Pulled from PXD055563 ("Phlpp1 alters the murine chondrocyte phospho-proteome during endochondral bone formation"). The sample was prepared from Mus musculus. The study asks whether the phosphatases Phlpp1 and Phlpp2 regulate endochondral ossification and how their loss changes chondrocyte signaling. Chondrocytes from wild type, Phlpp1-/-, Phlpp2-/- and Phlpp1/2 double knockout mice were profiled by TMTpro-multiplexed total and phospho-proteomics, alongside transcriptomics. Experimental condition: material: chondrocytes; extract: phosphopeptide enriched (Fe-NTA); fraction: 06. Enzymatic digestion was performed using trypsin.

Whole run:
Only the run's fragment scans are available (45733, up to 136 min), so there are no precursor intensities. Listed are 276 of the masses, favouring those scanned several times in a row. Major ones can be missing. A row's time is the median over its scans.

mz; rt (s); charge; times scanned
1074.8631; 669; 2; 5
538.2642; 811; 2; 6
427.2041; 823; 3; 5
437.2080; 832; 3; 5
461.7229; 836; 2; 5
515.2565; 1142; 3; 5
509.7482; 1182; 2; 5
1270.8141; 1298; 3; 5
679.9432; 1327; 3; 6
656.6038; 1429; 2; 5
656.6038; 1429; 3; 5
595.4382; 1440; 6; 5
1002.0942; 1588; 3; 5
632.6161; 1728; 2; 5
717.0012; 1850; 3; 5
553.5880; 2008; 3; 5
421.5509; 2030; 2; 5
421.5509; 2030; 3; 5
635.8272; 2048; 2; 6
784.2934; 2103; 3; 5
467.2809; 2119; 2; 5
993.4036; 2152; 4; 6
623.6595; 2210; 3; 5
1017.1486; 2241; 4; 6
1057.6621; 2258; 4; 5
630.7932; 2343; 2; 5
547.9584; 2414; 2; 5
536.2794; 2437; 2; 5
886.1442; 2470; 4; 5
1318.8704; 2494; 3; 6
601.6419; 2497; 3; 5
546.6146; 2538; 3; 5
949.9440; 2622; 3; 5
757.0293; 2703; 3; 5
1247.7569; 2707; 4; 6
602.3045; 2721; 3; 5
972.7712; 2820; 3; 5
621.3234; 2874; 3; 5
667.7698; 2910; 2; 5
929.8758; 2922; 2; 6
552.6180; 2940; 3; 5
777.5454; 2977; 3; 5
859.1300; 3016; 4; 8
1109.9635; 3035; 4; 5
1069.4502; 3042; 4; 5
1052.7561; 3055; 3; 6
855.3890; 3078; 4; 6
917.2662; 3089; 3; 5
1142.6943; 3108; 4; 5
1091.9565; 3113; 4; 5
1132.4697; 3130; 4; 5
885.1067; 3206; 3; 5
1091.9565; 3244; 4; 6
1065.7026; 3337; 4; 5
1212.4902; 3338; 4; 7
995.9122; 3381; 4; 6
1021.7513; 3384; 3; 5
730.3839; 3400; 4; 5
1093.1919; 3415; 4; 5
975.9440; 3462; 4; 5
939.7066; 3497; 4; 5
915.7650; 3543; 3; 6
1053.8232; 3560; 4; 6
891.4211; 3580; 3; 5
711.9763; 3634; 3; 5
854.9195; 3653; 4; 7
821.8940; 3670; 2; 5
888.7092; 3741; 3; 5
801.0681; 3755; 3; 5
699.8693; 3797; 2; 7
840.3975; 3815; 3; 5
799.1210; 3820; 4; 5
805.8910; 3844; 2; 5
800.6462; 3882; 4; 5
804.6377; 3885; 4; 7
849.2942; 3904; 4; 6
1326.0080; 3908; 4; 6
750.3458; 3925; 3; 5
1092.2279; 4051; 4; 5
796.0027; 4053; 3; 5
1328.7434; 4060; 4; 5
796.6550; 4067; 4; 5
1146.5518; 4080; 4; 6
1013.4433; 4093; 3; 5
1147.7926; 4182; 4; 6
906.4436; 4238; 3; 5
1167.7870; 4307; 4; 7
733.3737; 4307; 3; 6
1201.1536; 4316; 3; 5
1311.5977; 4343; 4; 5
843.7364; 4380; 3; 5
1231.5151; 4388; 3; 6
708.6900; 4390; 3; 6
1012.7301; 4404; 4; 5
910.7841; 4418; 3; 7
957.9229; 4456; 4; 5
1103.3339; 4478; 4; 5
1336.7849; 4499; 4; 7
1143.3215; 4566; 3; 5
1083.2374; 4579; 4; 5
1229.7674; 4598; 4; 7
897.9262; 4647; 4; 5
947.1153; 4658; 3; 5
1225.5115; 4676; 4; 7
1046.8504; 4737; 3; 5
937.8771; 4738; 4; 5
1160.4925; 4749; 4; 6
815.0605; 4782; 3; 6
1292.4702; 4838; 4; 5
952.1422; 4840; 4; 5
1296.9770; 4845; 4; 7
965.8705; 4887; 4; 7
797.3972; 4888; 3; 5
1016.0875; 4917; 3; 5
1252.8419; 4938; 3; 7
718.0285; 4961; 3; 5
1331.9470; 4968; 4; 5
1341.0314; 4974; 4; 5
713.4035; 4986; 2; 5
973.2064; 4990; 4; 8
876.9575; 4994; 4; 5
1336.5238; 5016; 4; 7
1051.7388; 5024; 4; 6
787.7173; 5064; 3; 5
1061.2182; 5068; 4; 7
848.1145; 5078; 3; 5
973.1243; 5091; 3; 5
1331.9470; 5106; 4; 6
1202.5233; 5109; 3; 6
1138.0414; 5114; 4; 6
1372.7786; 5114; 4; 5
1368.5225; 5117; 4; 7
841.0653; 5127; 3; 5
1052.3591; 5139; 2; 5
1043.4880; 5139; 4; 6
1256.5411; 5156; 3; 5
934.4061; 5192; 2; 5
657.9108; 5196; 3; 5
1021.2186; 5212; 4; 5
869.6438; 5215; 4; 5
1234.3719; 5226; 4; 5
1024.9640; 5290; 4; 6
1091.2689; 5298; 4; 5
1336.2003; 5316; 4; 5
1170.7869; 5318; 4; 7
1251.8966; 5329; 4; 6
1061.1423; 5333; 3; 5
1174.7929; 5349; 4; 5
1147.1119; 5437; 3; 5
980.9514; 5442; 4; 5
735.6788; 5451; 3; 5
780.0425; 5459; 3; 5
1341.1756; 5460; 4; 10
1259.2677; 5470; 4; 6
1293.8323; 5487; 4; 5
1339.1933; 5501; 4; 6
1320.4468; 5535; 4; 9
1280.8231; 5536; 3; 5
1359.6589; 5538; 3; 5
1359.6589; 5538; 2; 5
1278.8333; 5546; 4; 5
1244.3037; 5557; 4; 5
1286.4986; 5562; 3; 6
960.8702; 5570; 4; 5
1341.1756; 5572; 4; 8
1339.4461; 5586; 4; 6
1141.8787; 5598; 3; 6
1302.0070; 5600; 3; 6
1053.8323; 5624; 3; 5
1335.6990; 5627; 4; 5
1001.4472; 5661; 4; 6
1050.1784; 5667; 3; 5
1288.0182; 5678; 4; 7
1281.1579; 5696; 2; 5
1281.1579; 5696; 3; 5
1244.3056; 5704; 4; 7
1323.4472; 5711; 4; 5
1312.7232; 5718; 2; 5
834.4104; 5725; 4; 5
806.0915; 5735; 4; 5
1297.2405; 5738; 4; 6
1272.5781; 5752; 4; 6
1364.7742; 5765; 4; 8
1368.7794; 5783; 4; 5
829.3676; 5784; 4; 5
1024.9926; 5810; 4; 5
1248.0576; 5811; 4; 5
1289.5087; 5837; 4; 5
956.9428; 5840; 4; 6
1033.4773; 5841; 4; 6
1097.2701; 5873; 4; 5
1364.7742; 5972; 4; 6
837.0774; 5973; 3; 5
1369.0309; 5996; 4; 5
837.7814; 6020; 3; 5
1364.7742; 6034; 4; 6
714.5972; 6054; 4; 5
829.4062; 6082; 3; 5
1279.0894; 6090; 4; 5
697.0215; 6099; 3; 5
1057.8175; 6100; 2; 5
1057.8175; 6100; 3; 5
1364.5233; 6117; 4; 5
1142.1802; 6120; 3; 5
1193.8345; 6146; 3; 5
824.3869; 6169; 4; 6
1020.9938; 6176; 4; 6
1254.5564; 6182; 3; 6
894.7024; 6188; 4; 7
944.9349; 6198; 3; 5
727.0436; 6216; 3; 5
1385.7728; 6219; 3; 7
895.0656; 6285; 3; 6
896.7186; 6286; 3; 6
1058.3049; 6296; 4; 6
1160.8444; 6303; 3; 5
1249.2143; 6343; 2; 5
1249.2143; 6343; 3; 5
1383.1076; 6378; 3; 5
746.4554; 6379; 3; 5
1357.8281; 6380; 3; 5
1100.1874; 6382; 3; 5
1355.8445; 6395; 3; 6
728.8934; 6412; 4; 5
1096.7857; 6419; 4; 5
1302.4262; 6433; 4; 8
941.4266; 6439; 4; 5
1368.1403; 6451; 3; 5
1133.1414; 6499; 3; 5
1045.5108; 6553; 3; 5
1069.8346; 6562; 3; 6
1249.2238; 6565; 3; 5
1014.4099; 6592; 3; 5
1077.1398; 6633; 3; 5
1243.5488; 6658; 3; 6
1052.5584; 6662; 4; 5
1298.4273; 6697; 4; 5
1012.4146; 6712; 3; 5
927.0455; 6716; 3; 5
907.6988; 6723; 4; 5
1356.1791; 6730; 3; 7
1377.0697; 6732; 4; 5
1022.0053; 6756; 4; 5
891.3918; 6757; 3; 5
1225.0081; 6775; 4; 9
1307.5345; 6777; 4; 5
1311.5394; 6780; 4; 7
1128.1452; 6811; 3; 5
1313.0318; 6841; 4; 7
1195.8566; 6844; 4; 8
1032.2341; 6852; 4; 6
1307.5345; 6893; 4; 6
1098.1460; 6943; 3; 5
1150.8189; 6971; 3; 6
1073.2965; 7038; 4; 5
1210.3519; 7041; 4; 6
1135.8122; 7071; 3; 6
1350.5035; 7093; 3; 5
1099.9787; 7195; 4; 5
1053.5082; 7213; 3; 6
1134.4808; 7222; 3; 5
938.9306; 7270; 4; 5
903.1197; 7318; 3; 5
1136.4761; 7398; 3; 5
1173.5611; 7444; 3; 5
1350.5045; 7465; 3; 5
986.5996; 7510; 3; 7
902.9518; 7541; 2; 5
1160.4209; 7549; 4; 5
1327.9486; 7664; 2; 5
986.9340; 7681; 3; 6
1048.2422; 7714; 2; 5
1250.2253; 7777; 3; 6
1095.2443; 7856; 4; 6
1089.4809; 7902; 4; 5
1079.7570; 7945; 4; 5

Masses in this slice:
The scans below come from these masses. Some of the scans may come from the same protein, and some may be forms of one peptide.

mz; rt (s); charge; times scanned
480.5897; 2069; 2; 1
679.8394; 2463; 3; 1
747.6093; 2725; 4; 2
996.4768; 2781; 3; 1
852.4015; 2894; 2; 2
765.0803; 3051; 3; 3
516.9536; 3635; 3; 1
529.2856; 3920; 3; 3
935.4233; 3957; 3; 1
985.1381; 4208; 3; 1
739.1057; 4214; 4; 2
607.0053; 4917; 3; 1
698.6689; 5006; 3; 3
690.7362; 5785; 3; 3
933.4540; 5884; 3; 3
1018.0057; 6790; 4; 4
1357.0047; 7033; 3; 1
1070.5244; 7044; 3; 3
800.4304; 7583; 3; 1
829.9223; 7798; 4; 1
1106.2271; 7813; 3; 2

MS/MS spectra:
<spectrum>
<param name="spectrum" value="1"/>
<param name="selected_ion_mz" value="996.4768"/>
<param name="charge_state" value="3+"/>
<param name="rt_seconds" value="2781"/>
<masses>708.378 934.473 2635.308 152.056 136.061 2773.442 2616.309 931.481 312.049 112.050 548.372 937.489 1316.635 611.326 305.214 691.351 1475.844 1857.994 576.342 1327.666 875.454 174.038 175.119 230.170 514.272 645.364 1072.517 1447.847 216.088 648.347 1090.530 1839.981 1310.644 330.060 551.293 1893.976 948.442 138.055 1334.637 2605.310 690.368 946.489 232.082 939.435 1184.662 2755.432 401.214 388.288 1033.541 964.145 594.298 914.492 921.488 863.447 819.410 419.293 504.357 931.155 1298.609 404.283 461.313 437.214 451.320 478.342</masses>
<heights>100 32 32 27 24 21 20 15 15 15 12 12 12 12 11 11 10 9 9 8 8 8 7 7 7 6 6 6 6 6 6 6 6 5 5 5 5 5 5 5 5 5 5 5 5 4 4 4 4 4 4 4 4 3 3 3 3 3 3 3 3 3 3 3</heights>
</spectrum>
Sequence: [+304.2071]-RDS[+79.9663]TEAPK[+304.2071]PESS[+79.9663]PEPPPGQGR
Confidence in the match: medium, 70%
Other candidates: [+304.2071]-RDST[+79.9663]EAPK[+304.2071]PESS[+79.9663]PEPPPGQGR (very low, 15%); [+304.2071]-RDS[+79.9663]TEAPK[+304.2071]PES[+79.9663]SPEPPPGQGR (very low, 10%)
The site of the modification is ambiguous.
Source protein: Integrator complex subunit 1 (Ints1, Q6P4S8)
Annotated peaks, assuming the first: y1 (175.119), cleaved tag (305.214), internal PPGQG (437.214), b1 (461.313), y5 (514.272), b2 (576.342), y6-NH3 (594.298), y6 (611.326), b3-H3PO4 (645.364), y7-NH3 (691.351), y7 (708.378), y8-H2O (819.410), b5-H3PO4 (875.454), y9 (934.473), b6-H3PO4 (946.489), y17++ (1072.517), y11-H3PO4 (1090.530), b8-H3PO4 (1475.844)

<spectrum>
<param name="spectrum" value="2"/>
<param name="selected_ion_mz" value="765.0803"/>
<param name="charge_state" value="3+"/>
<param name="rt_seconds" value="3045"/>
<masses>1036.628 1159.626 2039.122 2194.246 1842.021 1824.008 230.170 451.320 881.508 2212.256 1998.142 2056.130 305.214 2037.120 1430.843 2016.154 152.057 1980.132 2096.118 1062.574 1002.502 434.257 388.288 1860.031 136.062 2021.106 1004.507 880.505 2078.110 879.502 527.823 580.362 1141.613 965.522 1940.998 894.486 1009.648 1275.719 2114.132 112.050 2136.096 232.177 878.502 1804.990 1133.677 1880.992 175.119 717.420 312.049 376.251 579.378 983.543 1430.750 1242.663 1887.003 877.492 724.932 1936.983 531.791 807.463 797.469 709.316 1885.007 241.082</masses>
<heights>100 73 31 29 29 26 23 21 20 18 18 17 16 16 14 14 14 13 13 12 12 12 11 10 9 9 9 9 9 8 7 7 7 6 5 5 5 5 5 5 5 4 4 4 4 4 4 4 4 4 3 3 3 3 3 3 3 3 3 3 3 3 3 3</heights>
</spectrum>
Sequence: [+304.2071]-ESK[+304.2071]T[+79.9663]PPAEGQEK[+304.2071]
Confidence in the match: fairly high, 85%
Other candidates: [+304.2071]-ES[+79.9663]K[+304.2071]TPPAEGQEK[+304.2071] (very low, 10%)
The site of the modification is ambiguous.
Source protein: Translin-associated protein X (Tsnax, Q9QZE7)
Annotated peaks, assuming the first: cleaved tag (305.214), b1 (434.257), y1 (451.320), y7++ (531.791), y2 (580.362), y11-H3PO4++ (881.508), y5 (894.486), y6 (965.522), b4-H3PO4 (1036.628), y7 (1062.574), b5-H3PO4 (1133.677), y8-H2O (1141.613), y8 (1159.626), y9-H3PO4 (1242.663)

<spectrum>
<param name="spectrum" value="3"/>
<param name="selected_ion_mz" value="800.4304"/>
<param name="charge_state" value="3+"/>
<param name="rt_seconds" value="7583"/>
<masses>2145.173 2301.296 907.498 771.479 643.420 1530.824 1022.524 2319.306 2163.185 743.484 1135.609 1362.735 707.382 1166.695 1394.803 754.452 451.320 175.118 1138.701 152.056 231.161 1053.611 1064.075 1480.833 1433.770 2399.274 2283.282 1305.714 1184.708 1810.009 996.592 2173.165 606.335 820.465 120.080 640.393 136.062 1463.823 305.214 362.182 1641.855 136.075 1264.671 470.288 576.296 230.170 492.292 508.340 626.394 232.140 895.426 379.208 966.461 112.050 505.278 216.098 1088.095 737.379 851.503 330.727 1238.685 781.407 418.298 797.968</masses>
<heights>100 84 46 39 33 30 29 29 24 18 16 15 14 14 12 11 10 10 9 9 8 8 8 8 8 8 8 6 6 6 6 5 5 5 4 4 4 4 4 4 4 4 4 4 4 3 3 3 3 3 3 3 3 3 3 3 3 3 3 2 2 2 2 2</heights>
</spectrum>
Sequence: [+304.2071]-RLS[+79.9663]QPAGGLLDSITNIFGR
Confidence in the match: high, 99%
Source protein: Autophagy-related protein 16-1 (Atg16l1, Q8C0J2)
Annotated peaks: immonium F (120.080), y1 (175.118), internal TN (216.098), b1++ (231.161), y2 (232.140), cleaved tag (305.214), y3-NH3 (362.182), y3 (379.208), b6-H3PO4++ (470.288), y4 (492.292), b8++ (576.296), y5 (606.335), b10-H3PO4++ (640.393), b3-H3PO4 (643.420), y6 (707.382), b4-H3PO4 (771.479), b12-H2O++ (781.407), b13-H3PO4++ (797.968), y7 (820.465), y8 (907.498), b7-H3PO4 (996.592), y9 (1022.524), b8-H3PO4 (1053.611), y10 (1135.609), b9-H3PO4 (1166.695), b9 (1264.671), y12 (1305.714), y13 (1362.735), b11-H3PO4 (1394.803), y14 (1433.770), y15 (1530.824), y16-NH3 (1641.855), b15-H3PO4 (1810.009), p (2399.274)

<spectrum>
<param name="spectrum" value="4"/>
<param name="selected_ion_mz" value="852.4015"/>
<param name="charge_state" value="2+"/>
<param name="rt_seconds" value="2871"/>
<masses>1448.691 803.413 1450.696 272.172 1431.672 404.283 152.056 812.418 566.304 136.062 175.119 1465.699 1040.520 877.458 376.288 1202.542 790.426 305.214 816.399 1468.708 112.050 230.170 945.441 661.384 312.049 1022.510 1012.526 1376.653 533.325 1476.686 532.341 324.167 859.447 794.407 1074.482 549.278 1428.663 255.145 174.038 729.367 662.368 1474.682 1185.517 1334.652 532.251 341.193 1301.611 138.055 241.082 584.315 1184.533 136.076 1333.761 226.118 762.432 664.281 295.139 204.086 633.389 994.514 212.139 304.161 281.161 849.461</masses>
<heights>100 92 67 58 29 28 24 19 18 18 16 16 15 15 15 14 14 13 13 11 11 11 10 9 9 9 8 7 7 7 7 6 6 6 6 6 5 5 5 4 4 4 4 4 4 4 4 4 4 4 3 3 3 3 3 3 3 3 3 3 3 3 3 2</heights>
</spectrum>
Sequence: [+304.2071]-VQEESYPQS[+79.9663]PR
Confidence in the match: high, 99%
Source protein: BCLAF1 and THRAP3 family member 3 (Bclaf3, A2AG58)
Annotated peaks: immonium Y (136.076), y1 (175.119), internal PQ (226.118), y2-NH3 (255.145), y2 (272.172), cleaved tag (305.214), y3-H3PO4 (341.193), a1 (376.288), b1 (404.283), b2 (532.341), y5-H3PO4 (566.304), a3 (633.389), b3 (661.384), y5 (664.281), y6-H3PO4 (729.367), a4 (762.432), b4 (790.426), p-H3PO4++ (803.413), y7-H3PO4 (816.399), a5 (849.461), b5-H2O (859.447), b5 (877.458), y8-H3PO4 (945.441), a6 (1012.526), b6-H2O (1022.510), b6 (1040.520), y9-H3PO4 (1074.482), y10-H3PO4 (1202.542), b9-H3PO4 (1334.652)

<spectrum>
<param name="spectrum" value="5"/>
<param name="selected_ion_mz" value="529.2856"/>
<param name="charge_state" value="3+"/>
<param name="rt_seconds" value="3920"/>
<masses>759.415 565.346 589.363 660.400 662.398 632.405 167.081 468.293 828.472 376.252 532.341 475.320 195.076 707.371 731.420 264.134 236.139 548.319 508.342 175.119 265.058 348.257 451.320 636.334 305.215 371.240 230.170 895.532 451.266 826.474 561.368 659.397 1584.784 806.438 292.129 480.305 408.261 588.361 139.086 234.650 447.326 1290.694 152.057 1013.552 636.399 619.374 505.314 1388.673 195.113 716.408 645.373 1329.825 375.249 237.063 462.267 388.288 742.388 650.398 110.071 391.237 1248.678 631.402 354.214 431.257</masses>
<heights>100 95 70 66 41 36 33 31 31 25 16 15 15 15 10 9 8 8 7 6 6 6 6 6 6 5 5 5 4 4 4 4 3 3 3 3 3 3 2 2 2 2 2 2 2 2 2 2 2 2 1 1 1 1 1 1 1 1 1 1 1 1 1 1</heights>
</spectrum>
Sequence: [+304.2071]-AVGGAPS[+79.9663]PPPPVR
Confidence in the match: high, 99%
Source protein: TBC1 domain family member 10B (Tbc1d10b, Q8BHL3)
Annotated peaks: y1 (175.119), internal PP (195.113), y4++ (234.650), internal PS[+79.9663]-CO (237.063), internal PS[+79.9663] (265.058), cleaved tag (305.215), a1 (348.257), y3-NH3 (354.214), y3 (371.240), b1 (376.252), internal PPPV (391.237), a2 (447.326), y4-NH3 (451.266), y4 (468.293), b2 (475.320), b3 (532.341), y5-NH3 (548.319), a4 (561.368), y5 (565.346), b4 (589.363), a5 (632.405), y6-NH3 (645.373), b5 (660.400), y6 (662.398), y7-H3PO4 (731.420), b7-H3PO4 (826.474), y8-H3PO4 (828.472), y11-H3PO4 (1013.552)

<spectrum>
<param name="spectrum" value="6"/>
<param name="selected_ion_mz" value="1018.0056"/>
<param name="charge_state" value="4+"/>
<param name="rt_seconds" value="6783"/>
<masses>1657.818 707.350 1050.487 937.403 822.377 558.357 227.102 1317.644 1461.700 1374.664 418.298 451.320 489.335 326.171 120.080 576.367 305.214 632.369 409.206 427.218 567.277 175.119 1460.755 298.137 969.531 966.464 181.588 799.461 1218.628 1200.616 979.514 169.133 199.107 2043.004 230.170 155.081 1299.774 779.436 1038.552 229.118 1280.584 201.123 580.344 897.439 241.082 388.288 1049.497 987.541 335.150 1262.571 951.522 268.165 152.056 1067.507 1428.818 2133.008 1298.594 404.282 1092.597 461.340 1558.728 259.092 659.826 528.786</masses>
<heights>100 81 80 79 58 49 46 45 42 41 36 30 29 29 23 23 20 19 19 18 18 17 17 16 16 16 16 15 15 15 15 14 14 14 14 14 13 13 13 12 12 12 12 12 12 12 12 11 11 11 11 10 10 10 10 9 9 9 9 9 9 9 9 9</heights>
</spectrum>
Sequence: [+304.2071]-LAS[+79.9663]PSGSTSSGLEVVAPEVTSAPVSGPGILDDSATIC[+57.0215]R
Confidence in the match: low, 50%
Other candidates: [+304.2071]-LASPS[+79.9663]GSTSSGLEVVAPEVTSAPVSGPGILDDSATIC[+57.0215]R (low, 40%)
The site of the modification is ambiguous.
Source protein: Transcription intermediary factor 1-beta (Trim28, Q62318)
Annotated peaks, assuming the first: internal GP (155.081), y1 (175.119), internal PE-CO (199.107), internal VT (201.123), internal PE (227.102), internal EV (229.118), internal VAP (268.165), internal APE (298.137), cleaved tag (305.214), internal PEV (326.171), y2 (335.150), b1 (418.298), internal PEVT (427.218), a2 (461.340), b2 (489.335), b3-H3PO4 (558.357), y6 (707.350), b6-H3PO4 (799.461), y7 (822.377), b6 (897.439), y8 (937.403), b7-H2O (966.464), b8-H3PO4 (987.541), y9 (1050.487), b8-H2O (1067.507), b11-H3PO4 (1218.628), b11-H2O (1298.594), y12 (1317.644), y13 (1374.664), b13-H3PO4 (1460.755), y14 (1461.700), b13 (1558.728)

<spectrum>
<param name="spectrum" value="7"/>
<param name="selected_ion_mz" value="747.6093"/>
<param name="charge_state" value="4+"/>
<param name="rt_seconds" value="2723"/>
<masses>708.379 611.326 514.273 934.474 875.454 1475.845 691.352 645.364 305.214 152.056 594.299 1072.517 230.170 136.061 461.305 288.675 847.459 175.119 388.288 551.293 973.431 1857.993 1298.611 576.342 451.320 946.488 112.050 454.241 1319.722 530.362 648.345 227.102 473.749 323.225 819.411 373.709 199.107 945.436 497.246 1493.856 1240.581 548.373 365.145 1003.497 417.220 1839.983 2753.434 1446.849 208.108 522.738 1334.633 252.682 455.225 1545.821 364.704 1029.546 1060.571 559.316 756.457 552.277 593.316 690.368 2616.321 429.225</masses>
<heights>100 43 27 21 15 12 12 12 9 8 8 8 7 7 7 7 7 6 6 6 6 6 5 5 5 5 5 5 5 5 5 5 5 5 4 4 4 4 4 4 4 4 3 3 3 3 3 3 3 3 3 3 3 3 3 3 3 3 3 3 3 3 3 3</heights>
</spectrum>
Sequence: [+304.2071]-RDS[+79.9663]TEAPK[+304.2071]PESS[+79.9663]PEPPPGQGR
Confidence in the match: medium, 70%
Other candidates: [+304.2071]-RDST[+79.9663]EAPK[+304.2071]PESS[+79.9663]PEPPPGQGR (very low, 15%); [+304.2071]-RDS[+79.9663]TEAPK[+304.2071]PES[+79.9663]SPEPPPGQGR (very low, 10%)
The site of the modification is ambiguous.
Source protein: Integrator complex subunit 1 (Ints1, Q6P4S8)
Annotated peaks, assuming the first: y1 (175.119), internal PE-CO (199.107), internal PE (227.102), b2++ (288.675), cleaved tag (305.214), b4-H3PO4++ (373.709), y4 (417.220), b6-H3PO4++ (473.749), y5-NH3 (497.246), y5 (514.273), b6++ (522.738), internal PK[+304.2071] (530.362), b2-NH3 (559.316), b2 (576.342), y6-NH3 (594.299), y6 (611.326), b3-H3PO4 (645.364), y7-NH3 (691.352), y7 (708.379), internal PK[+304.2071]PE (756.457), y8-H2O (819.411), b5-H3PO4 (875.454), y9 (934.474), a5 (945.436), b6-H3PO4 (946.488), b5 (973.431), y10-H3PO4 (1003.497), y17++ (1072.517), b8-H3PO4 (1475.845)

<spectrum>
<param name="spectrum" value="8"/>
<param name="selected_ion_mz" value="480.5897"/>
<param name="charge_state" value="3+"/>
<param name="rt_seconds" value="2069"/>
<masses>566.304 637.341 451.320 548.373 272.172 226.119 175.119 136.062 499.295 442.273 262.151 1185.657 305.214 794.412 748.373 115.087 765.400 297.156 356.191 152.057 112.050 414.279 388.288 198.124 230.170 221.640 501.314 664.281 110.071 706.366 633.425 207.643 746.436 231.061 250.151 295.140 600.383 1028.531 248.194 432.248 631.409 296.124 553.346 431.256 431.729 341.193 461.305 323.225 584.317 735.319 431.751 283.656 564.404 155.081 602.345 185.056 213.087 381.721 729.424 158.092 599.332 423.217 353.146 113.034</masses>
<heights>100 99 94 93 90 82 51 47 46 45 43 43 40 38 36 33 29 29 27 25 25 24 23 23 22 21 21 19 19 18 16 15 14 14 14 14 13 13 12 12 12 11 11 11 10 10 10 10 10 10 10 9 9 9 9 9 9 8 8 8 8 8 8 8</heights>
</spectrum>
Sequence: [+304.2071]-HGPDT[+79.9663]PK[+304.2071]
Confidence in the match: high, 99%
Source protein: Hamartin (Tsc1, Q9EP53)
Annotated peaks: immonium H (110.071), b1++ (221.640), b2++ (250.151), cleaved tag (305.214), b4++ (356.191), a1 (414.279), b1 (442.273), y1 (451.320), b2 (499.295), y2 (548.373), y3-H3PO4 (631.409), y4-H3PO4 (746.436), b5-H3PO4 (794.412)

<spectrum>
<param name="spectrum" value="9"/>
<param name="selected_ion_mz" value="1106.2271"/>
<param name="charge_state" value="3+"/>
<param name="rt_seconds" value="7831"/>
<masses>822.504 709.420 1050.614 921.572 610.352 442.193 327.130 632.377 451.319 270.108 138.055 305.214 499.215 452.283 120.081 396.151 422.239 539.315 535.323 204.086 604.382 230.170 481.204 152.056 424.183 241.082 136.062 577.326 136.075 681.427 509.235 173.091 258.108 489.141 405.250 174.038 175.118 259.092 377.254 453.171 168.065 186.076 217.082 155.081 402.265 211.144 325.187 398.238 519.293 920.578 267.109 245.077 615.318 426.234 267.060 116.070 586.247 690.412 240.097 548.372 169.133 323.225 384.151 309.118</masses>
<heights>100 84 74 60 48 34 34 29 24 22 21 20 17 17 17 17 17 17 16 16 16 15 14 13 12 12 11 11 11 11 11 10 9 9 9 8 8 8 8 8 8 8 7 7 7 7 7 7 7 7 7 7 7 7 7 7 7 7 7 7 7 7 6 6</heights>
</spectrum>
Sequence: [+304.2071]-FSAVLVEPPPLNLPSAGLS[+79.9663]SQELSGPGDGP
Confidence in the match: very low, 30%
Other candidates: [+304.2071]-FSAVLVEPPPLNLPSAGLSS[+79.9663]QELSGPGDGP (very low, 30%); [+304.2071]-FSAVLVEPPPLNLPS[+79.9663]AGLSSQELSGPGDGP (very low, 30%)
The site of the modification is ambiguous.
Source protein: Transcription intermediary factor 1-beta (Trim28, Q62318)
Annotated peaks, assuming the first: y1 (116.070), immonium F (120.081), y2-H2O (155.081), y2 (173.091), internal PL (211.144), internal QE-H2O (240.097), internal QE (258.108), y3-H2O (270.108), cleaved tag (305.214), internal PLN (325.187), y4-H2O (327.130), internal PPPL (405.250), internal PPLN (422.239), y5-H2O (424.183), internal PSAGL (426.234), y5 (442.193), b1 (452.283), y6-H2O (481.204), y6 (499.215), internal PPPLN (519.293), internal PPLNL (535.323), b2 (539.315), y7 (586.247), b3 (610.352), internal PPPLNL (632.377), a4 (681.427), b4 (709.420), b5 (822.504), b6 (921.572), b7 (1050.614)

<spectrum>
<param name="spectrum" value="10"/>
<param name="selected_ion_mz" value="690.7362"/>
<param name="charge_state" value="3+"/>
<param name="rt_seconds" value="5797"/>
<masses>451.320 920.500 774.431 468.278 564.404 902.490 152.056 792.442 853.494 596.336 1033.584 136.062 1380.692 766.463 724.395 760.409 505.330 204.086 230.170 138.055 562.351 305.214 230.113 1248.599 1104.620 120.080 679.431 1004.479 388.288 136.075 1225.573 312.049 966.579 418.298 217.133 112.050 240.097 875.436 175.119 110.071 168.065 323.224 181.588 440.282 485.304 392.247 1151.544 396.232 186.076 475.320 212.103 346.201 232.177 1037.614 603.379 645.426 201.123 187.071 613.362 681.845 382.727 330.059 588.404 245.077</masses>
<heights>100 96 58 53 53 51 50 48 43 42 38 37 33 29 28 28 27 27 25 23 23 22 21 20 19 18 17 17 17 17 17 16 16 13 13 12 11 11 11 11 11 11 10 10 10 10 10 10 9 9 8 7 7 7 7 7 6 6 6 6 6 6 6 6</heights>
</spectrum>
Sequence: [+304.2071]-SLGETQLALSSDLK[+304.2071]
Confidence in the match: high, 99%
Source protein: Cytoskeleton-associated protein 4 (Ckap4, Q8BMK4)
Annotated peaks: internal GE (187.071), internal LS (201.123), internal TQ-H2O (212.103), internal TQ (230.113), cleaved tag (305.214), b1 (392.247), y1 (451.320), b2 (505.330), b3 (562.351), y2 (564.404), y3 (679.431), y4 (766.463), b5-H2O (774.431), b5 (792.442), y5 (853.494), b6-H2O (902.490), b6 (920.500), y6 (966.579), b7 (1033.584), y7 (1037.614), b8 (1104.620)

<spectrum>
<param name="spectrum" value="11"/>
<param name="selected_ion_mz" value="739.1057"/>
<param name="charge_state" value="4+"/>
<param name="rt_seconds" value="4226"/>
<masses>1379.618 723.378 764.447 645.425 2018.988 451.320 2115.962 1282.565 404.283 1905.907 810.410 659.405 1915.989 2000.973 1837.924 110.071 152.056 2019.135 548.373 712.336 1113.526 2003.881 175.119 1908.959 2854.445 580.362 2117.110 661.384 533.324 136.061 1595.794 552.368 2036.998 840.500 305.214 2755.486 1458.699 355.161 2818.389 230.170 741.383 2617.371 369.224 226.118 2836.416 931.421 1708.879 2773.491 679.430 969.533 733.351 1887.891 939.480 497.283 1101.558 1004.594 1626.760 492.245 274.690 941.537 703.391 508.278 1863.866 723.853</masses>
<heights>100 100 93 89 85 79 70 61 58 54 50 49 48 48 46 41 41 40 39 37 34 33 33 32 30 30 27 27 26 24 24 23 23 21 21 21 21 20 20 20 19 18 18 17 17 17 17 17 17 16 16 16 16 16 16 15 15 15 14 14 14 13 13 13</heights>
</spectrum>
Sequence: [+304.2071]-VEQLS[+79.9663]SGLEHDNLEAHSPEQPPR
Confidence in the match: medium, 65%
Other candidates: [+304.2071]-VEQLSS[+79.9663]GLEHDNLEAHSPEQPPR (very low, 30%)
The site of the modification is ambiguous.
Source protein: Pyridoxal-dependent decarboxylase domain-containing protein 1 (Pdxdc1, Q99K01)
Annotated peaks, assuming the first: immonium H (110.071), y1 (175.119), cleaved tag (305.214), internal PEQ (355.161), y3 (369.224), b1 (404.283), y4 (497.283), b2 (533.324), b3 (661.384), y6 (723.378), b10-H2O++ (723.853), b11-H3PO4++ (741.383), y7 (810.410), b12-H3PO4 (1595.794), y14 (1626.760), b13-H3PO4 (1708.879), b14-H3PO4 (1837.924), b15-H3PO4 (1908.959)

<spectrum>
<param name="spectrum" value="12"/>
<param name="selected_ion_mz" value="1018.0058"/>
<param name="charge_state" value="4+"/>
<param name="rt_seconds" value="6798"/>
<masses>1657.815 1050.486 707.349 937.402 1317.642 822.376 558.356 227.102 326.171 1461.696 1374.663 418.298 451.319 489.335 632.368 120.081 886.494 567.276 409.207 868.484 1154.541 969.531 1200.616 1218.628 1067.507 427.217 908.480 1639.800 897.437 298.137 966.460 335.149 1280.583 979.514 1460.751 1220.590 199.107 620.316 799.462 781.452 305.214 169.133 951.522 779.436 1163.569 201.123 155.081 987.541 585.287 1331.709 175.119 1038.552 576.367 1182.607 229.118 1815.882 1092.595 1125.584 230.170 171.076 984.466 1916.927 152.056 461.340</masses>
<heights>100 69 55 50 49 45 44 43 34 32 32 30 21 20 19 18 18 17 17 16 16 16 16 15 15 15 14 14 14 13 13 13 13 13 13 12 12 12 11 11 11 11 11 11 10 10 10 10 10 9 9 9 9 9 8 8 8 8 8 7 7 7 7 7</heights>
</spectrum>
Sequence: [+304.2071]-LAS[+79.9663]PSGSTSSGLEVVAPEVTSAPVSGPGILDDSATIC[+57.0215]R
Confidence in the match: medium, 75%
Other candidates: [+304.2071]-LASPS[+79.9663]GSTSSGLEVVAPEVTSAPVSGPGILDDSATIC[+57.0215]R (very low, 25%)
The site of the modification is ambiguous.
Source protein: Transcription intermediary factor 1-beta (Trim28, Q62318)
Annotated peaks, assuming the first: internal GP (155.081), y1 (175.119), internal PE-CO (199.107), internal VT (201.123), internal PE (227.102), internal EV (229.118), internal APE (298.137), cleaved tag (305.214), internal PEV (326.171), y2 (335.149), b1 (418.298), internal PEVT (427.217), a2 (461.340), b2 (489.335), b3-H3PO4 (558.356), internal PEVTSA (585.287), y5 (620.316), y6 (707.349), b6-H3PO4 (799.462), y7 (822.376), b7-H3PO4 (886.494), b6 (897.437), y8 (937.402), b7-H2O (966.460), b7 (984.466), b8-H3PO4 (987.541), y9 (1050.486), b8-H2O (1067.507), b9-H2O (1154.541), y10 (1163.569), b11-H3PO4 (1218.628), y11 (1220.590), y12 (1317.642), b12-H3PO4 (1331.709), y13 (1374.663), b13-H3PO4 (1460.751), y14 (1461.696), b14-H2O (1639.800), y18 (1815.882), y19 (1916.927)

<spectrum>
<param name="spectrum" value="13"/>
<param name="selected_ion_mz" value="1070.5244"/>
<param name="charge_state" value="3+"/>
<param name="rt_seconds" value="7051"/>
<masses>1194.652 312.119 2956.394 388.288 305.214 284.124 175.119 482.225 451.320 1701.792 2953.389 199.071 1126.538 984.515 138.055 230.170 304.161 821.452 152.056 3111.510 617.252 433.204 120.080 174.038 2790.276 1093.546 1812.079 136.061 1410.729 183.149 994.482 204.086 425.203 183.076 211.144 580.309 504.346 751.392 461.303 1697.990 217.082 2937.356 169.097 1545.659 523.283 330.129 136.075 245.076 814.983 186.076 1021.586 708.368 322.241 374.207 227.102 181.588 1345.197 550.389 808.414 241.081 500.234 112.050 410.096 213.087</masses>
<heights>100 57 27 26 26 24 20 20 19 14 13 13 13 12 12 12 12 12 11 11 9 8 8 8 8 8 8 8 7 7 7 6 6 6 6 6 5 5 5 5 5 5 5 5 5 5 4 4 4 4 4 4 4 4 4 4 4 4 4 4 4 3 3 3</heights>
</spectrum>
Sequence: [+42.0106]-AS[+79.9663]ELGAGDDGSSTELAK[+304.2071]PLYLQYLER
Confidence in the match: medium, 65%
Other candidates: [+42.0106]-ASELGAGDDGS[+79.9663]STELAK[+304.2071]PLYLQYLER (very low, 10%); [+42.0106]-ASELGAGDDGSS[+79.9663]TELAK[+304.2071]PLYLQYLER (very low, 10%); [+42.0106]-ASELGAGDDGSST[+79.9663]ELAK[+304.2071]PLYLQYLER (very low, 5%)
The site of the modification is ambiguous.
Source protein: Chromatin-remodeling ATPase INO80 (Ino80, Q6ZPV2)
Annotated peaks, assuming the first: immonium Y (136.075), y1 (175.119), b2-H3PO4 (183.076), y2 (304.161), cleaved tag (305.214), b3-H3PO4 (312.119), internal PLY (374.207), b3 (410.096), b4-H3PO4 (425.203), b5-H3PO4 (482.225), y4 (580.309), y5 (708.368), y6 (821.452), y7 (984.515), y9 (1194.652), y11 (1697.990)

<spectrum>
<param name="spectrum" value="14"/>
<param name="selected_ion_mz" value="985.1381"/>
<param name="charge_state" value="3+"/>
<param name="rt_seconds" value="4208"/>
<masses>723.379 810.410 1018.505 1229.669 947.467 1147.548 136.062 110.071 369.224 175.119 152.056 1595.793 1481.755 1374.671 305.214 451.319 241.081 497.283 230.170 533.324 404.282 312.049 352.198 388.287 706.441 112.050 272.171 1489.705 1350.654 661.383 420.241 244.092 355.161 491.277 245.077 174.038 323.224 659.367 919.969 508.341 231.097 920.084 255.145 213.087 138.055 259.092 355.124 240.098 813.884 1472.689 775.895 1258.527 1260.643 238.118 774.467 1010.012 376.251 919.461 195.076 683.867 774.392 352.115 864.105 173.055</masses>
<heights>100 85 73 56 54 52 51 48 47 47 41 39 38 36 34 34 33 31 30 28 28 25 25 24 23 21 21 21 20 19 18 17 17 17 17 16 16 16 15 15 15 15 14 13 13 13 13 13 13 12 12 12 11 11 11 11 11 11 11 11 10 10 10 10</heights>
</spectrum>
Sequence: [+304.2071]-VEQLS[+79.9663]SGLEHDNLEAHSPEQPPR
Confidence in the match: medium, 75%
Other candidates: [+304.2071]-VEQLSS[+79.9663]GLEHDNLEAHSPEQPPR (very low, 25%)
The site of the modification is ambiguous.
Source protein: Pyridoxal-dependent decarboxylase domain-containing protein 1 (Pdxdc1, Q99K01)
Annotated peaks, assuming the first: immonium H (110.071), y1 (175.119), y2-NH3 (255.145), y2 (272.171), cleaved tag (305.214), y3-NH3 (352.198), internal PEQ (355.161), y3 (369.224), b1 (404.282), y4 (497.283), b2 (533.324), b3 (661.383), b10-H3PO4++ (683.867), y6 (723.379), b4 (774.467), y7 (810.410), y14++ (813.884), b14-H3PO4++ (919.461), b14-H3PO4++ 13C (919.969), y8 (947.467), y9 (1018.505), y10 (1147.548), b9-H3PO4 (1229.669), y11 (1260.643), y12 (1374.671), b11-H3PO4 (1481.755), y13 (1489.705), b12-H3PO4 (1595.793)

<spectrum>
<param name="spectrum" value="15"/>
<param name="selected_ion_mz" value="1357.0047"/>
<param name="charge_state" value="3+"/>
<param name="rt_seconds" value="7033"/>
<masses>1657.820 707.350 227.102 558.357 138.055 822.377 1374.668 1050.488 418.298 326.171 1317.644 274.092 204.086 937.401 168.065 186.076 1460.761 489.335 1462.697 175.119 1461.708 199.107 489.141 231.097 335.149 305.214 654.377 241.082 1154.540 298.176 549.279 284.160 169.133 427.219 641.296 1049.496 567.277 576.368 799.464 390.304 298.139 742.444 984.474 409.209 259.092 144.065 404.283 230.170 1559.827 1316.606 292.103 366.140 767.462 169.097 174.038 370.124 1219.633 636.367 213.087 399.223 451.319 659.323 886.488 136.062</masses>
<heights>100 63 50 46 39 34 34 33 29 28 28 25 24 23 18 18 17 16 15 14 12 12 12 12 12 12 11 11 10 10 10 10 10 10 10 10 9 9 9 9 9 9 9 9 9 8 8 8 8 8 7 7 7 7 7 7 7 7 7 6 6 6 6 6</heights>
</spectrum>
Sequence: [+304.2071]-LAS[+79.9663]PSGSTSSGLEVVAPEVTSAPVSGPGILDDSATIC[+57.0215]R
Confidence in the match: medium, 65%
Other candidates: [+304.2071]-LASPS[+79.9663]GSTSSGLEVVAPEVTSAPVSGPGILDDSATIC[+57.0215]R (very low, 25%); [+304.2071]-LASPSGS[+79.9663]TSSGLEVVAPEVTSAPVSGPGILDDSATIC[+57.0215]R (very low, 10%)
The site of the modification is ambiguous.
Source protein: Transcription intermediary factor 1-beta (Trim28, Q62318)
Annotated peaks, assuming the first: internal AP (169.097), y1 (175.119), internal PE-CO (199.107), internal PE (227.102), internal PVS (284.160), internal APE (298.139), cleaved tag (305.214), internal PEV (326.171), y2 (335.149), a1 (390.304), internal GLEV (399.223), b1 (418.298), internal PEVT (427.219), b2 (489.335), y4 (549.279), b3-H3PO4 (558.357), y12++ (659.323), y6 (707.350), b5-H3PO4 (742.444), b6-H3PO4 (799.464), y7 (822.377), b7-H3PO4 (886.488), y8 (937.401), b7 (984.474), y9 (1050.488), b9-H2O (1154.540), b11 (1316.606), y12 (1317.644), y13 (1374.668), b13-H3PO4 (1460.761), y14 (1461.708), b14-H3PO4 (1559.827)

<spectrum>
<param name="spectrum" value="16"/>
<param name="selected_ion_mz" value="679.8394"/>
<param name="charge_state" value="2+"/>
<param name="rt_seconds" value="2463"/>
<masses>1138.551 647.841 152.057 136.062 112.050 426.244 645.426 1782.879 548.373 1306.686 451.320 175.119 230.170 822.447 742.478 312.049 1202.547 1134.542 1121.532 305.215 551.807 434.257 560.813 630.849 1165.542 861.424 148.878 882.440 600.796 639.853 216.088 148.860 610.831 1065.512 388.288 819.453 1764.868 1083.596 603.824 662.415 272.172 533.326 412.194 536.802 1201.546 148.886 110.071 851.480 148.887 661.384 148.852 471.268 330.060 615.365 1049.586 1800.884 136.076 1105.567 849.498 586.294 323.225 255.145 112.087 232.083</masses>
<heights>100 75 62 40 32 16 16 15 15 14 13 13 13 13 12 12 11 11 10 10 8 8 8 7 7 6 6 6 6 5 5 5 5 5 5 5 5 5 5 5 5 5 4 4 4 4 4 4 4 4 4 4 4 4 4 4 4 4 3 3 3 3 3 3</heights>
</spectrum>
Sequence: [+304.2071]-EVQASM[+15.9949]MSR
Confidence in the match: low, 50%
Other candidates: [+304.2071]-EVQASMM[+15.9949]SR (low, 40%)
The site of the modification is ambiguous.
Source protein: Cytoskeleton-associated protein 4 (Ckap4, Q8BMK4)
Annotated peaks, assuming the first: immonium R-NH3 (112.087), y1 (175.119), cleaved tag (305.215), b1 (434.257), b2 (533.326), p-CH4SO++ (647.841), b3 (661.384), b5 (819.453), y8-CH4SO (861.424)

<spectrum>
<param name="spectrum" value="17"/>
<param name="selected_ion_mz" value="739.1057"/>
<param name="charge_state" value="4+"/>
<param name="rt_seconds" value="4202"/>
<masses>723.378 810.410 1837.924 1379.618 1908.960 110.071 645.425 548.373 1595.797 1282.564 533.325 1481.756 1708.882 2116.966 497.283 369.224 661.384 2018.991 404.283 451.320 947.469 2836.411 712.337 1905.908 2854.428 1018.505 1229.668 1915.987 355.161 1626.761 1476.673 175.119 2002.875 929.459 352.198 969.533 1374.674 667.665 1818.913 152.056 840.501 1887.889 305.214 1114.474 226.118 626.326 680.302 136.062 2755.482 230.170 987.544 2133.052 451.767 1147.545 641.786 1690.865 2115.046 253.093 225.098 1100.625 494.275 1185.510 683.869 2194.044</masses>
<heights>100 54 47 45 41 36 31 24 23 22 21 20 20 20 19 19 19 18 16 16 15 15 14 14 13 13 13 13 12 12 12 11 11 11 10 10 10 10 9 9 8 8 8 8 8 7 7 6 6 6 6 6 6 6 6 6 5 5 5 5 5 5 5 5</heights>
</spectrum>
Sequence: [+304.2071]-VEQLS[+79.9663]SGLEHDNLEAHSPEQPPR
Confidence in the match: low, 60%
Other candidates: [+304.2071]-VEQLSS[+79.9663]GLEHDNLEAHSPEQPPR (low, 40%)
The site of the modification is ambiguous.
Source protein: Pyridoxal-dependent decarboxylase domain-containing protein 1 (Pdxdc1, Q99K01)
Annotated peaks, assuming the first: immonium H (110.071), y1 (175.119), internal HS (225.098), internal QP (226.118), internal HD (253.093), cleaved tag (305.214), y3-NH3 (352.198), internal PEQ (355.161), y3 (369.224), b1 (404.283), y4 (497.283), b2 (533.325), y5 (626.326), b3 (661.384), b10-H3PO4++ (683.869), y6 (723.378), y7 (810.410), y8-H2O (929.459), y8 (947.469), b7-H3PO4 (987.544), y9 (1018.505), b8-H3PO4 (1100.625), y10 (1147.545), b9-H3PO4 (1229.668), y12 (1374.674), b11-H3PO4 (1481.756), b12-H3PO4 (1595.797), y14 (1626.761), b13-H3PO4 (1708.882), b14-H3PO4 (1837.924), b15-H3PO4 (1908.960), b17-H3PO4 (2133.052)

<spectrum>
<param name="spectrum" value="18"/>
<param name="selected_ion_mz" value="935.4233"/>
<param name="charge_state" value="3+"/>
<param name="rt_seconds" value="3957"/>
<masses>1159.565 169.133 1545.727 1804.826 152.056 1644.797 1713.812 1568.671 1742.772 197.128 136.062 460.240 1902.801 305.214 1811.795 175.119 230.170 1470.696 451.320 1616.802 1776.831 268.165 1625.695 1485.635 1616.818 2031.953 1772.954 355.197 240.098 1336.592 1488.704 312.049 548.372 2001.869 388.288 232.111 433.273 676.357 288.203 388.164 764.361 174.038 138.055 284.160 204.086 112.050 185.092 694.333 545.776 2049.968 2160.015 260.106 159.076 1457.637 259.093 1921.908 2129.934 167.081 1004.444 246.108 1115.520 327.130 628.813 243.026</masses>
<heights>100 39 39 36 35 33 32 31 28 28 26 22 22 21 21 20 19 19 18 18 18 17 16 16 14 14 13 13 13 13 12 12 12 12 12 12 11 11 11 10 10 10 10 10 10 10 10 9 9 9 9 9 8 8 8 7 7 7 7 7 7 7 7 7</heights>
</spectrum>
Sequence: [+304.2071]-QGADREES[+79.9663]PMTGVC[+57.0215]VQQSPVASS
Confidence in the match: high, 99%
Source protein: Dual specificity tyrosine-phosphorylation-regulated kinase 1A (Dyrk1a, Q61214)
Annotated peaks: internal TG (159.076), internal SP-H2O (167.081), internal PV-CO (169.133), internal SP (185.092), internal PV (197.128), internal VC[+57.0215]-CO (232.111), y3-H2O (246.108), internal EE (259.093), internal VC[+57.0215] (260.106), internal PVA (268.165), internal SPV (284.160), cleaved tag (305.214), internal SPVA (355.197), internal C[+57.0215]VQ (388.164), b1 (433.273), y5 (460.240), b7++ (545.776), b9-H3PO4++ (628.813), b4 (676.357), b10-H3PO4++ (694.333), b8-H3PO4 (1159.565), b9-H2O (1336.592), a10 (1457.637), b10 (1485.635), b11-H3PO4 (1488.704), b12-H3PO4 (1545.727), b11-H2O (1568.671), b12-H2O (1625.695), b13-H3PO4 (1644.797), b13 (1742.772), b14-H3PO4 (1804.826), b14 (1902.801), b15 (2001.869), b16-H3PO4 (2031.953), b16 (2129.934), b17-H3PO4 (2160.015)

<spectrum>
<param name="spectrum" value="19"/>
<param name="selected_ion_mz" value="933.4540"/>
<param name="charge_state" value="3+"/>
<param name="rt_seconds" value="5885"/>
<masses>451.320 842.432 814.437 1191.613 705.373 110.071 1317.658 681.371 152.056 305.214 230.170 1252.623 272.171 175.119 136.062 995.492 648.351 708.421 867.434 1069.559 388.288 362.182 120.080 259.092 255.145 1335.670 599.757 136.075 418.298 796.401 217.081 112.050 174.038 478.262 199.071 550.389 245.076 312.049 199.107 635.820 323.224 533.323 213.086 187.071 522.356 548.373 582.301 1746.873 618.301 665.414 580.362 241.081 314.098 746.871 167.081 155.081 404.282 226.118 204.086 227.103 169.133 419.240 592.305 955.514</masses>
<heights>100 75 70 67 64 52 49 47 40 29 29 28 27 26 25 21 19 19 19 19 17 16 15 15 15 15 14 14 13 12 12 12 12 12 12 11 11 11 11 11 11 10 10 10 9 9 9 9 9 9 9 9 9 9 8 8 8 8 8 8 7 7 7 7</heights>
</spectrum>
Sequence: [+304.2071]-LDDGHLNNSLGS[+79.9663]PVQADVYFPR
Confidence in the match: fairly high, 95%
Source protein: Galectin-related protein (Lgalsl, Q8VED9)
Annotated peaks: immonium H (110.071), immonium F (120.080), immonium Y (136.075), y1 (175.119), internal AD (187.071), y2-NH3 (255.145), y2 (272.171), cleaved tag (305.214), b1 (418.298), y3 (419.240), b6++ (478.262), b2 (533.323), y4 (582.301), b8++ (592.305), b9++ (635.820), b3 (648.351), y5 (681.371), b4 (705.373), y6 (796.401), a5 (814.437), b5 (842.432), y7 (867.434), b6 (955.514), y8 (995.492), b7 (1069.559), y10 (1191.613), b9-H2O (1252.623), y12-H3PO4 (1317.658)

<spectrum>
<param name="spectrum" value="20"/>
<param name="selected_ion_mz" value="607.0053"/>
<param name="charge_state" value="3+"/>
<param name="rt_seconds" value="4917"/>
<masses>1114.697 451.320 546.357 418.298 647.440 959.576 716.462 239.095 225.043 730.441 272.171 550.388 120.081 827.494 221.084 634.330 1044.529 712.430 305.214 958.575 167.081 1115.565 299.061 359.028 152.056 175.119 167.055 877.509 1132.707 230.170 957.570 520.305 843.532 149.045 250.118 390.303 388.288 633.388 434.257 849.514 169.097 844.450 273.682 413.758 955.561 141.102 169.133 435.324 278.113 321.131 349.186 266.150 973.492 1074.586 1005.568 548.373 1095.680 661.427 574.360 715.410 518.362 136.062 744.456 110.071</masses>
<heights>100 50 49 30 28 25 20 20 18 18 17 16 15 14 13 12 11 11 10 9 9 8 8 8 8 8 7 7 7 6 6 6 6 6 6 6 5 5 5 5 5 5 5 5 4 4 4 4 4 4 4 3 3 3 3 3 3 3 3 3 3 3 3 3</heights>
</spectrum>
Sequence: [+304.2071]-IQPSFQS[+79.9663]PVK[+304.2071]
Confidence in the match: high, 99%
Source protein: PX domain-containing protein 1 (Pxdc1, Q8JZU6)
Annotated peaks: immonium F (120.081), cleaved tag (305.214), a1 (390.303), b1 (418.298), y1 (451.320), a2 (518.362), b2 (546.357), y2 (550.388), y3 (647.440), b4-H2O (712.430), y4-H3PO4 (716.462), b4 (730.441), a5 (849.514), b5 (877.509), b6 (1005.568), b7-H3PO4 (1074.586)

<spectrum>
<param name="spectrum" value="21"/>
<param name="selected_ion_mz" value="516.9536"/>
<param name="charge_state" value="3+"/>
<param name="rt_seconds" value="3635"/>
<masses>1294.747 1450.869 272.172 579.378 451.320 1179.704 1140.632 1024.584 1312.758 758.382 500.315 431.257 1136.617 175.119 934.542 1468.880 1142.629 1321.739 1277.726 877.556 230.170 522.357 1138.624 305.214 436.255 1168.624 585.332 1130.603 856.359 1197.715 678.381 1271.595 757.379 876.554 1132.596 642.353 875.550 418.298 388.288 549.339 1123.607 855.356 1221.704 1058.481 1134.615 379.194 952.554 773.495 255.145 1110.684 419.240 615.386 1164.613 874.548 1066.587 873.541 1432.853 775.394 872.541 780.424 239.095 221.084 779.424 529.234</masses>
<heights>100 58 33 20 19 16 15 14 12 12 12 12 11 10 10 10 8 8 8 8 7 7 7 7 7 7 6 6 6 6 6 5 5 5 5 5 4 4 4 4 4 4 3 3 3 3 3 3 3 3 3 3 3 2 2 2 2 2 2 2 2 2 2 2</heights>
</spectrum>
Sequence: [+304.2071]-MLEK[+304.2071]S[+79.9663]PR
Confidence in the match: fairly high, 90%
Source protein: Pyridoxal-dependent decarboxylase domain-containing protein 1 (Pdxdc1, Q99K01)
Annotated peaks: y1 (175.119), y2-NH3 (255.145), y2 (272.172), cleaved tag (305.214), b1 (436.255), b2 (549.339), b3 (678.381), y4-H3PO4 (773.495), b4 (1110.684), b5-H3PO4 (1179.704)

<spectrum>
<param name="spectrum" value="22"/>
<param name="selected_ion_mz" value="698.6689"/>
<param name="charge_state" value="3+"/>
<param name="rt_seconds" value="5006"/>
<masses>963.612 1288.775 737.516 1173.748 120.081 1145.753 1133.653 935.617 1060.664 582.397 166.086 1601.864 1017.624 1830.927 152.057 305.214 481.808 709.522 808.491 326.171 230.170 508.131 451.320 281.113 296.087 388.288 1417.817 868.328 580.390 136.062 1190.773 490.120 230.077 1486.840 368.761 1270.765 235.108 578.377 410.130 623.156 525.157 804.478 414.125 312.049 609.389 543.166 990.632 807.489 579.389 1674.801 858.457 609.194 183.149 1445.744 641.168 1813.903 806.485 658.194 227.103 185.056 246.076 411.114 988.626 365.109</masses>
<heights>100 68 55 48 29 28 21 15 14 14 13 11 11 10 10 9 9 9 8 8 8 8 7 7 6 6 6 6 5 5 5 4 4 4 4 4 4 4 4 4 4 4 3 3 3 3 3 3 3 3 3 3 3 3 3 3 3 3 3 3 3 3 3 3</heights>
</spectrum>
Sequence: [+304.2071]-K[+304.2071]PEPLDES[+79.9663]DNDF
Confidence in the match: high, 99%
Source protein: Clusterin-associated protein 1 (Cluap1, Q8R3P7)
Annotated peaks: immonium F (120.081), y1 (166.086), internal PE (227.103), internal DN (230.077), y2 (281.113), cleaved tag (305.214), internal PLD (326.171), internal LDES[+79.9663] (525.157), b5-H2O++ (578.377), a1 (709.522), b1 (737.516), b10-H3PO4++ (858.457), a3 (935.617), b3 (963.612), b4 (1060.664), a5 (1145.753), b5 (1173.748), b6-H2O (1270.765), b6 (1288.775), b7 (1417.817), b8-H3PO4 (1486.840), b9-H3PO4 (1601.864), b11-H3PO4 (1830.927)

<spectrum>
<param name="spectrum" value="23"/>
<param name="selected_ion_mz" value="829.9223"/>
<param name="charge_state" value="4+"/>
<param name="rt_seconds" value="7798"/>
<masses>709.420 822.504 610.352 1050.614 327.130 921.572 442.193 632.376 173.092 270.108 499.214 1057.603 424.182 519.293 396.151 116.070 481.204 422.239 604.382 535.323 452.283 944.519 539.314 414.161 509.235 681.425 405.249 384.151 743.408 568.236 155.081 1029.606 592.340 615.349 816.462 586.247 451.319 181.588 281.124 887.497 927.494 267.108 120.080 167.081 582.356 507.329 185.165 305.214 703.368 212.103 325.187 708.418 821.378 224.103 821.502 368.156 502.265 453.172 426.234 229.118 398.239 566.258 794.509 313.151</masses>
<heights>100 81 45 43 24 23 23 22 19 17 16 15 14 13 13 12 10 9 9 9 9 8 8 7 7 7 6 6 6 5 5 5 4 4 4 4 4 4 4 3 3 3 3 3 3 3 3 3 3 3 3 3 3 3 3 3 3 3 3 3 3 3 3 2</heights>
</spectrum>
Sequence: [+304.2071]-FSAVLVEPPPLNLPSAGLSS[+79.9663]QELSGPGDGP
Confidence in the match: very low, 30%
Other candidates: [+304.2071]-FSAVLVEPPPLNLPSAGLS[+79.9663]SQELSGPGDGP (very low, 30%); [+304.2071]-FSAVLVEPPPLNLPS[+79.9663]AGLSSQELSGPGDGP (very low, 25%)
The site of the modification is ambiguous.
Source protein: Transcription intermediary factor 1-beta (Trim28, Q62318)
Annotated peaks, assuming the first: y1 (116.070), immonium F (120.080), y2-H2O (155.081), y2 (173.092), internal GPG (212.103), internal VE (229.118), y3-H2O (270.108), cleaved tag (305.214), internal PSAG (313.151), internal PLN (325.187), y4-H2O (327.130), internal PPPL (405.249), internal PPLN (422.239), y5-H2O (424.182), internal PSAGL (426.234), y5 (442.193), b1 (452.283), y6-H2O (481.204), y6 (499.214), internal PPPLN (519.293), internal PPLNL (535.323), b2 (539.314), y7-H2O (568.236), a3 (582.356), y7 (586.247), b3-H2O (592.340), b3 (610.352), internal PPPLNL (632.376), a4 (681.425), b4 (709.420), a5 (794.509), b5 (822.504), b6 (921.572), b7 (1050.614)

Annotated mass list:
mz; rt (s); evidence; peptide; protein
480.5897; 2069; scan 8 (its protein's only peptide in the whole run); [+304.2071]-HGPDT[+79.9663]PK[+304.2071]; Tsc1 (rests on one peptide)
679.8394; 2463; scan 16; [+304.2071]-EVQASM[+15.9949]MSR (site uncertain); Ckap4
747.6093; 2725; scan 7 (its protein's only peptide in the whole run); [+304.2071]-RDS[+79.9663]TEAPK[+304.2071]PESS[+79.9663]PEPPPGQGR (site uncertain); Ints1 (rests on one peptide)
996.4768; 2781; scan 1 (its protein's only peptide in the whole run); [+304.2071]-RDS[+79.9663]TEAPK[+304.2071]PESS[+79.9663]PEPPPGQGR (site uncertain); Ints1 (rests on one peptide)
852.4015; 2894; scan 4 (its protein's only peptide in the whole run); [+304.2071]-VQEESYPQS[+79.9663]PR; Bclaf3 (rests on one peptide)
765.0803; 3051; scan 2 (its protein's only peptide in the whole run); [+304.2071]-ESK[+304.2071]T[+79.9663]PPAEGQEK[+304.2071] (site uncertain); Tsnax (rests on one peptide)
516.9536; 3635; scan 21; [+304.2071]-MLEK[+304.2071]S[+79.9663]PR; Pdxdc1
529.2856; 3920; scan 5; [+304.2071]-AVGGAPS[+79.9663]PPPPVR; Tbc1d10b
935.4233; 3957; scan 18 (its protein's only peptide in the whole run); [+304.2071]-QGADREES[+79.9663]PMTGVC[+57.0215]VQQSPVASS; Dyrk1a (rests on one peptide)
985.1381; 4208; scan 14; [+304.2071]-VEQLS[+79.9663]SGLEHDNLEAHSPEQPPR (site uncertain); Pdxdc1
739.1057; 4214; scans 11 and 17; [+304.2071]-VEQLS[+79.9663]SGLEHDNLEAHSPEQPPR (site uncertain); Pdxdc1
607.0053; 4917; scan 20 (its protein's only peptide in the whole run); [+304.2071]-IQPSFQS[+79.9663]PVK[+304.2071]; Pxdc1 (rests on one peptide)
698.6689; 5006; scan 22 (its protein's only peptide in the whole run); [+304.2071]-K[+304.2071]PEPLDES[+79.9663]DNDF; Cluap1 (rests on one peptide)
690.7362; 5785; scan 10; [+304.2071]-SLGETQLALSSDLK[+304.2071]; Ckap4
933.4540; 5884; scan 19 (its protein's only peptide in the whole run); [+304.2071]-LDDGHLNNSLGS[+79.9663]PVQADVYFPR; Lgalsl (rests on one peptide)
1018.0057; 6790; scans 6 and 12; [+304.2071]-LAS[+79.9663]PSGSTSSGLEVVAPEVTSAPVSGPGILDDSATIC[+57.0215]R (site uncertain); Trim28
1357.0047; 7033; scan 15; [+304.2071]-LAS[+79.9663]PSGSTSSGLEVVAPEVTSAPVSGPGILDDSATIC[+57.0215]R (site uncertain); Trim28
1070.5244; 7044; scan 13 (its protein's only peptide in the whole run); [+42.0106]-AS[+79.9663]ELGAGDDGSSTELAK[+304.2071]PLYLQYLER (site uncertain); Ino80 (rests on one peptide)
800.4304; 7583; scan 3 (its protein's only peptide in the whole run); [+304.2071]-RLS[+79.9663]QPAGGLLDSITNIFGR; Atg16l1 (rests on one peptide)
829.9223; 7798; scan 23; [+304.2071]-FSAVLVEPPPLNLPSAGLSS[+79.9663]QELSGPGDGP (site uncertain); Trim28
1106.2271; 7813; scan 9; [+304.2071]-FSAVLVEPPPLNLPSAGLS[+79.9663]SQELSGPGDGP (site uncertain); Trim28

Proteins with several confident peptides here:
- Scans 6, 9, 12, 15 and 23: 2 peptides of Transcription intermediary factor 1-beta (Trim28, Q62318). These scans cover residues 592-629 and 805-834 of its 834 residues.
- Scans 10 and 16: 2 peptides of Cytoskeleton-associated protein 4 (Ckap4, Q8BMK4). These scans cover residues 275-283 and 450-463 of its 575 residues.
- Scans 11, 14, 17 and 21: 2 peptides of Pyridoxal-dependent decarboxylase domain-containing protein 1 (Pdxdc1, Q99K01). These scans cover residues 26-32 and 732-754 of its 787 residues.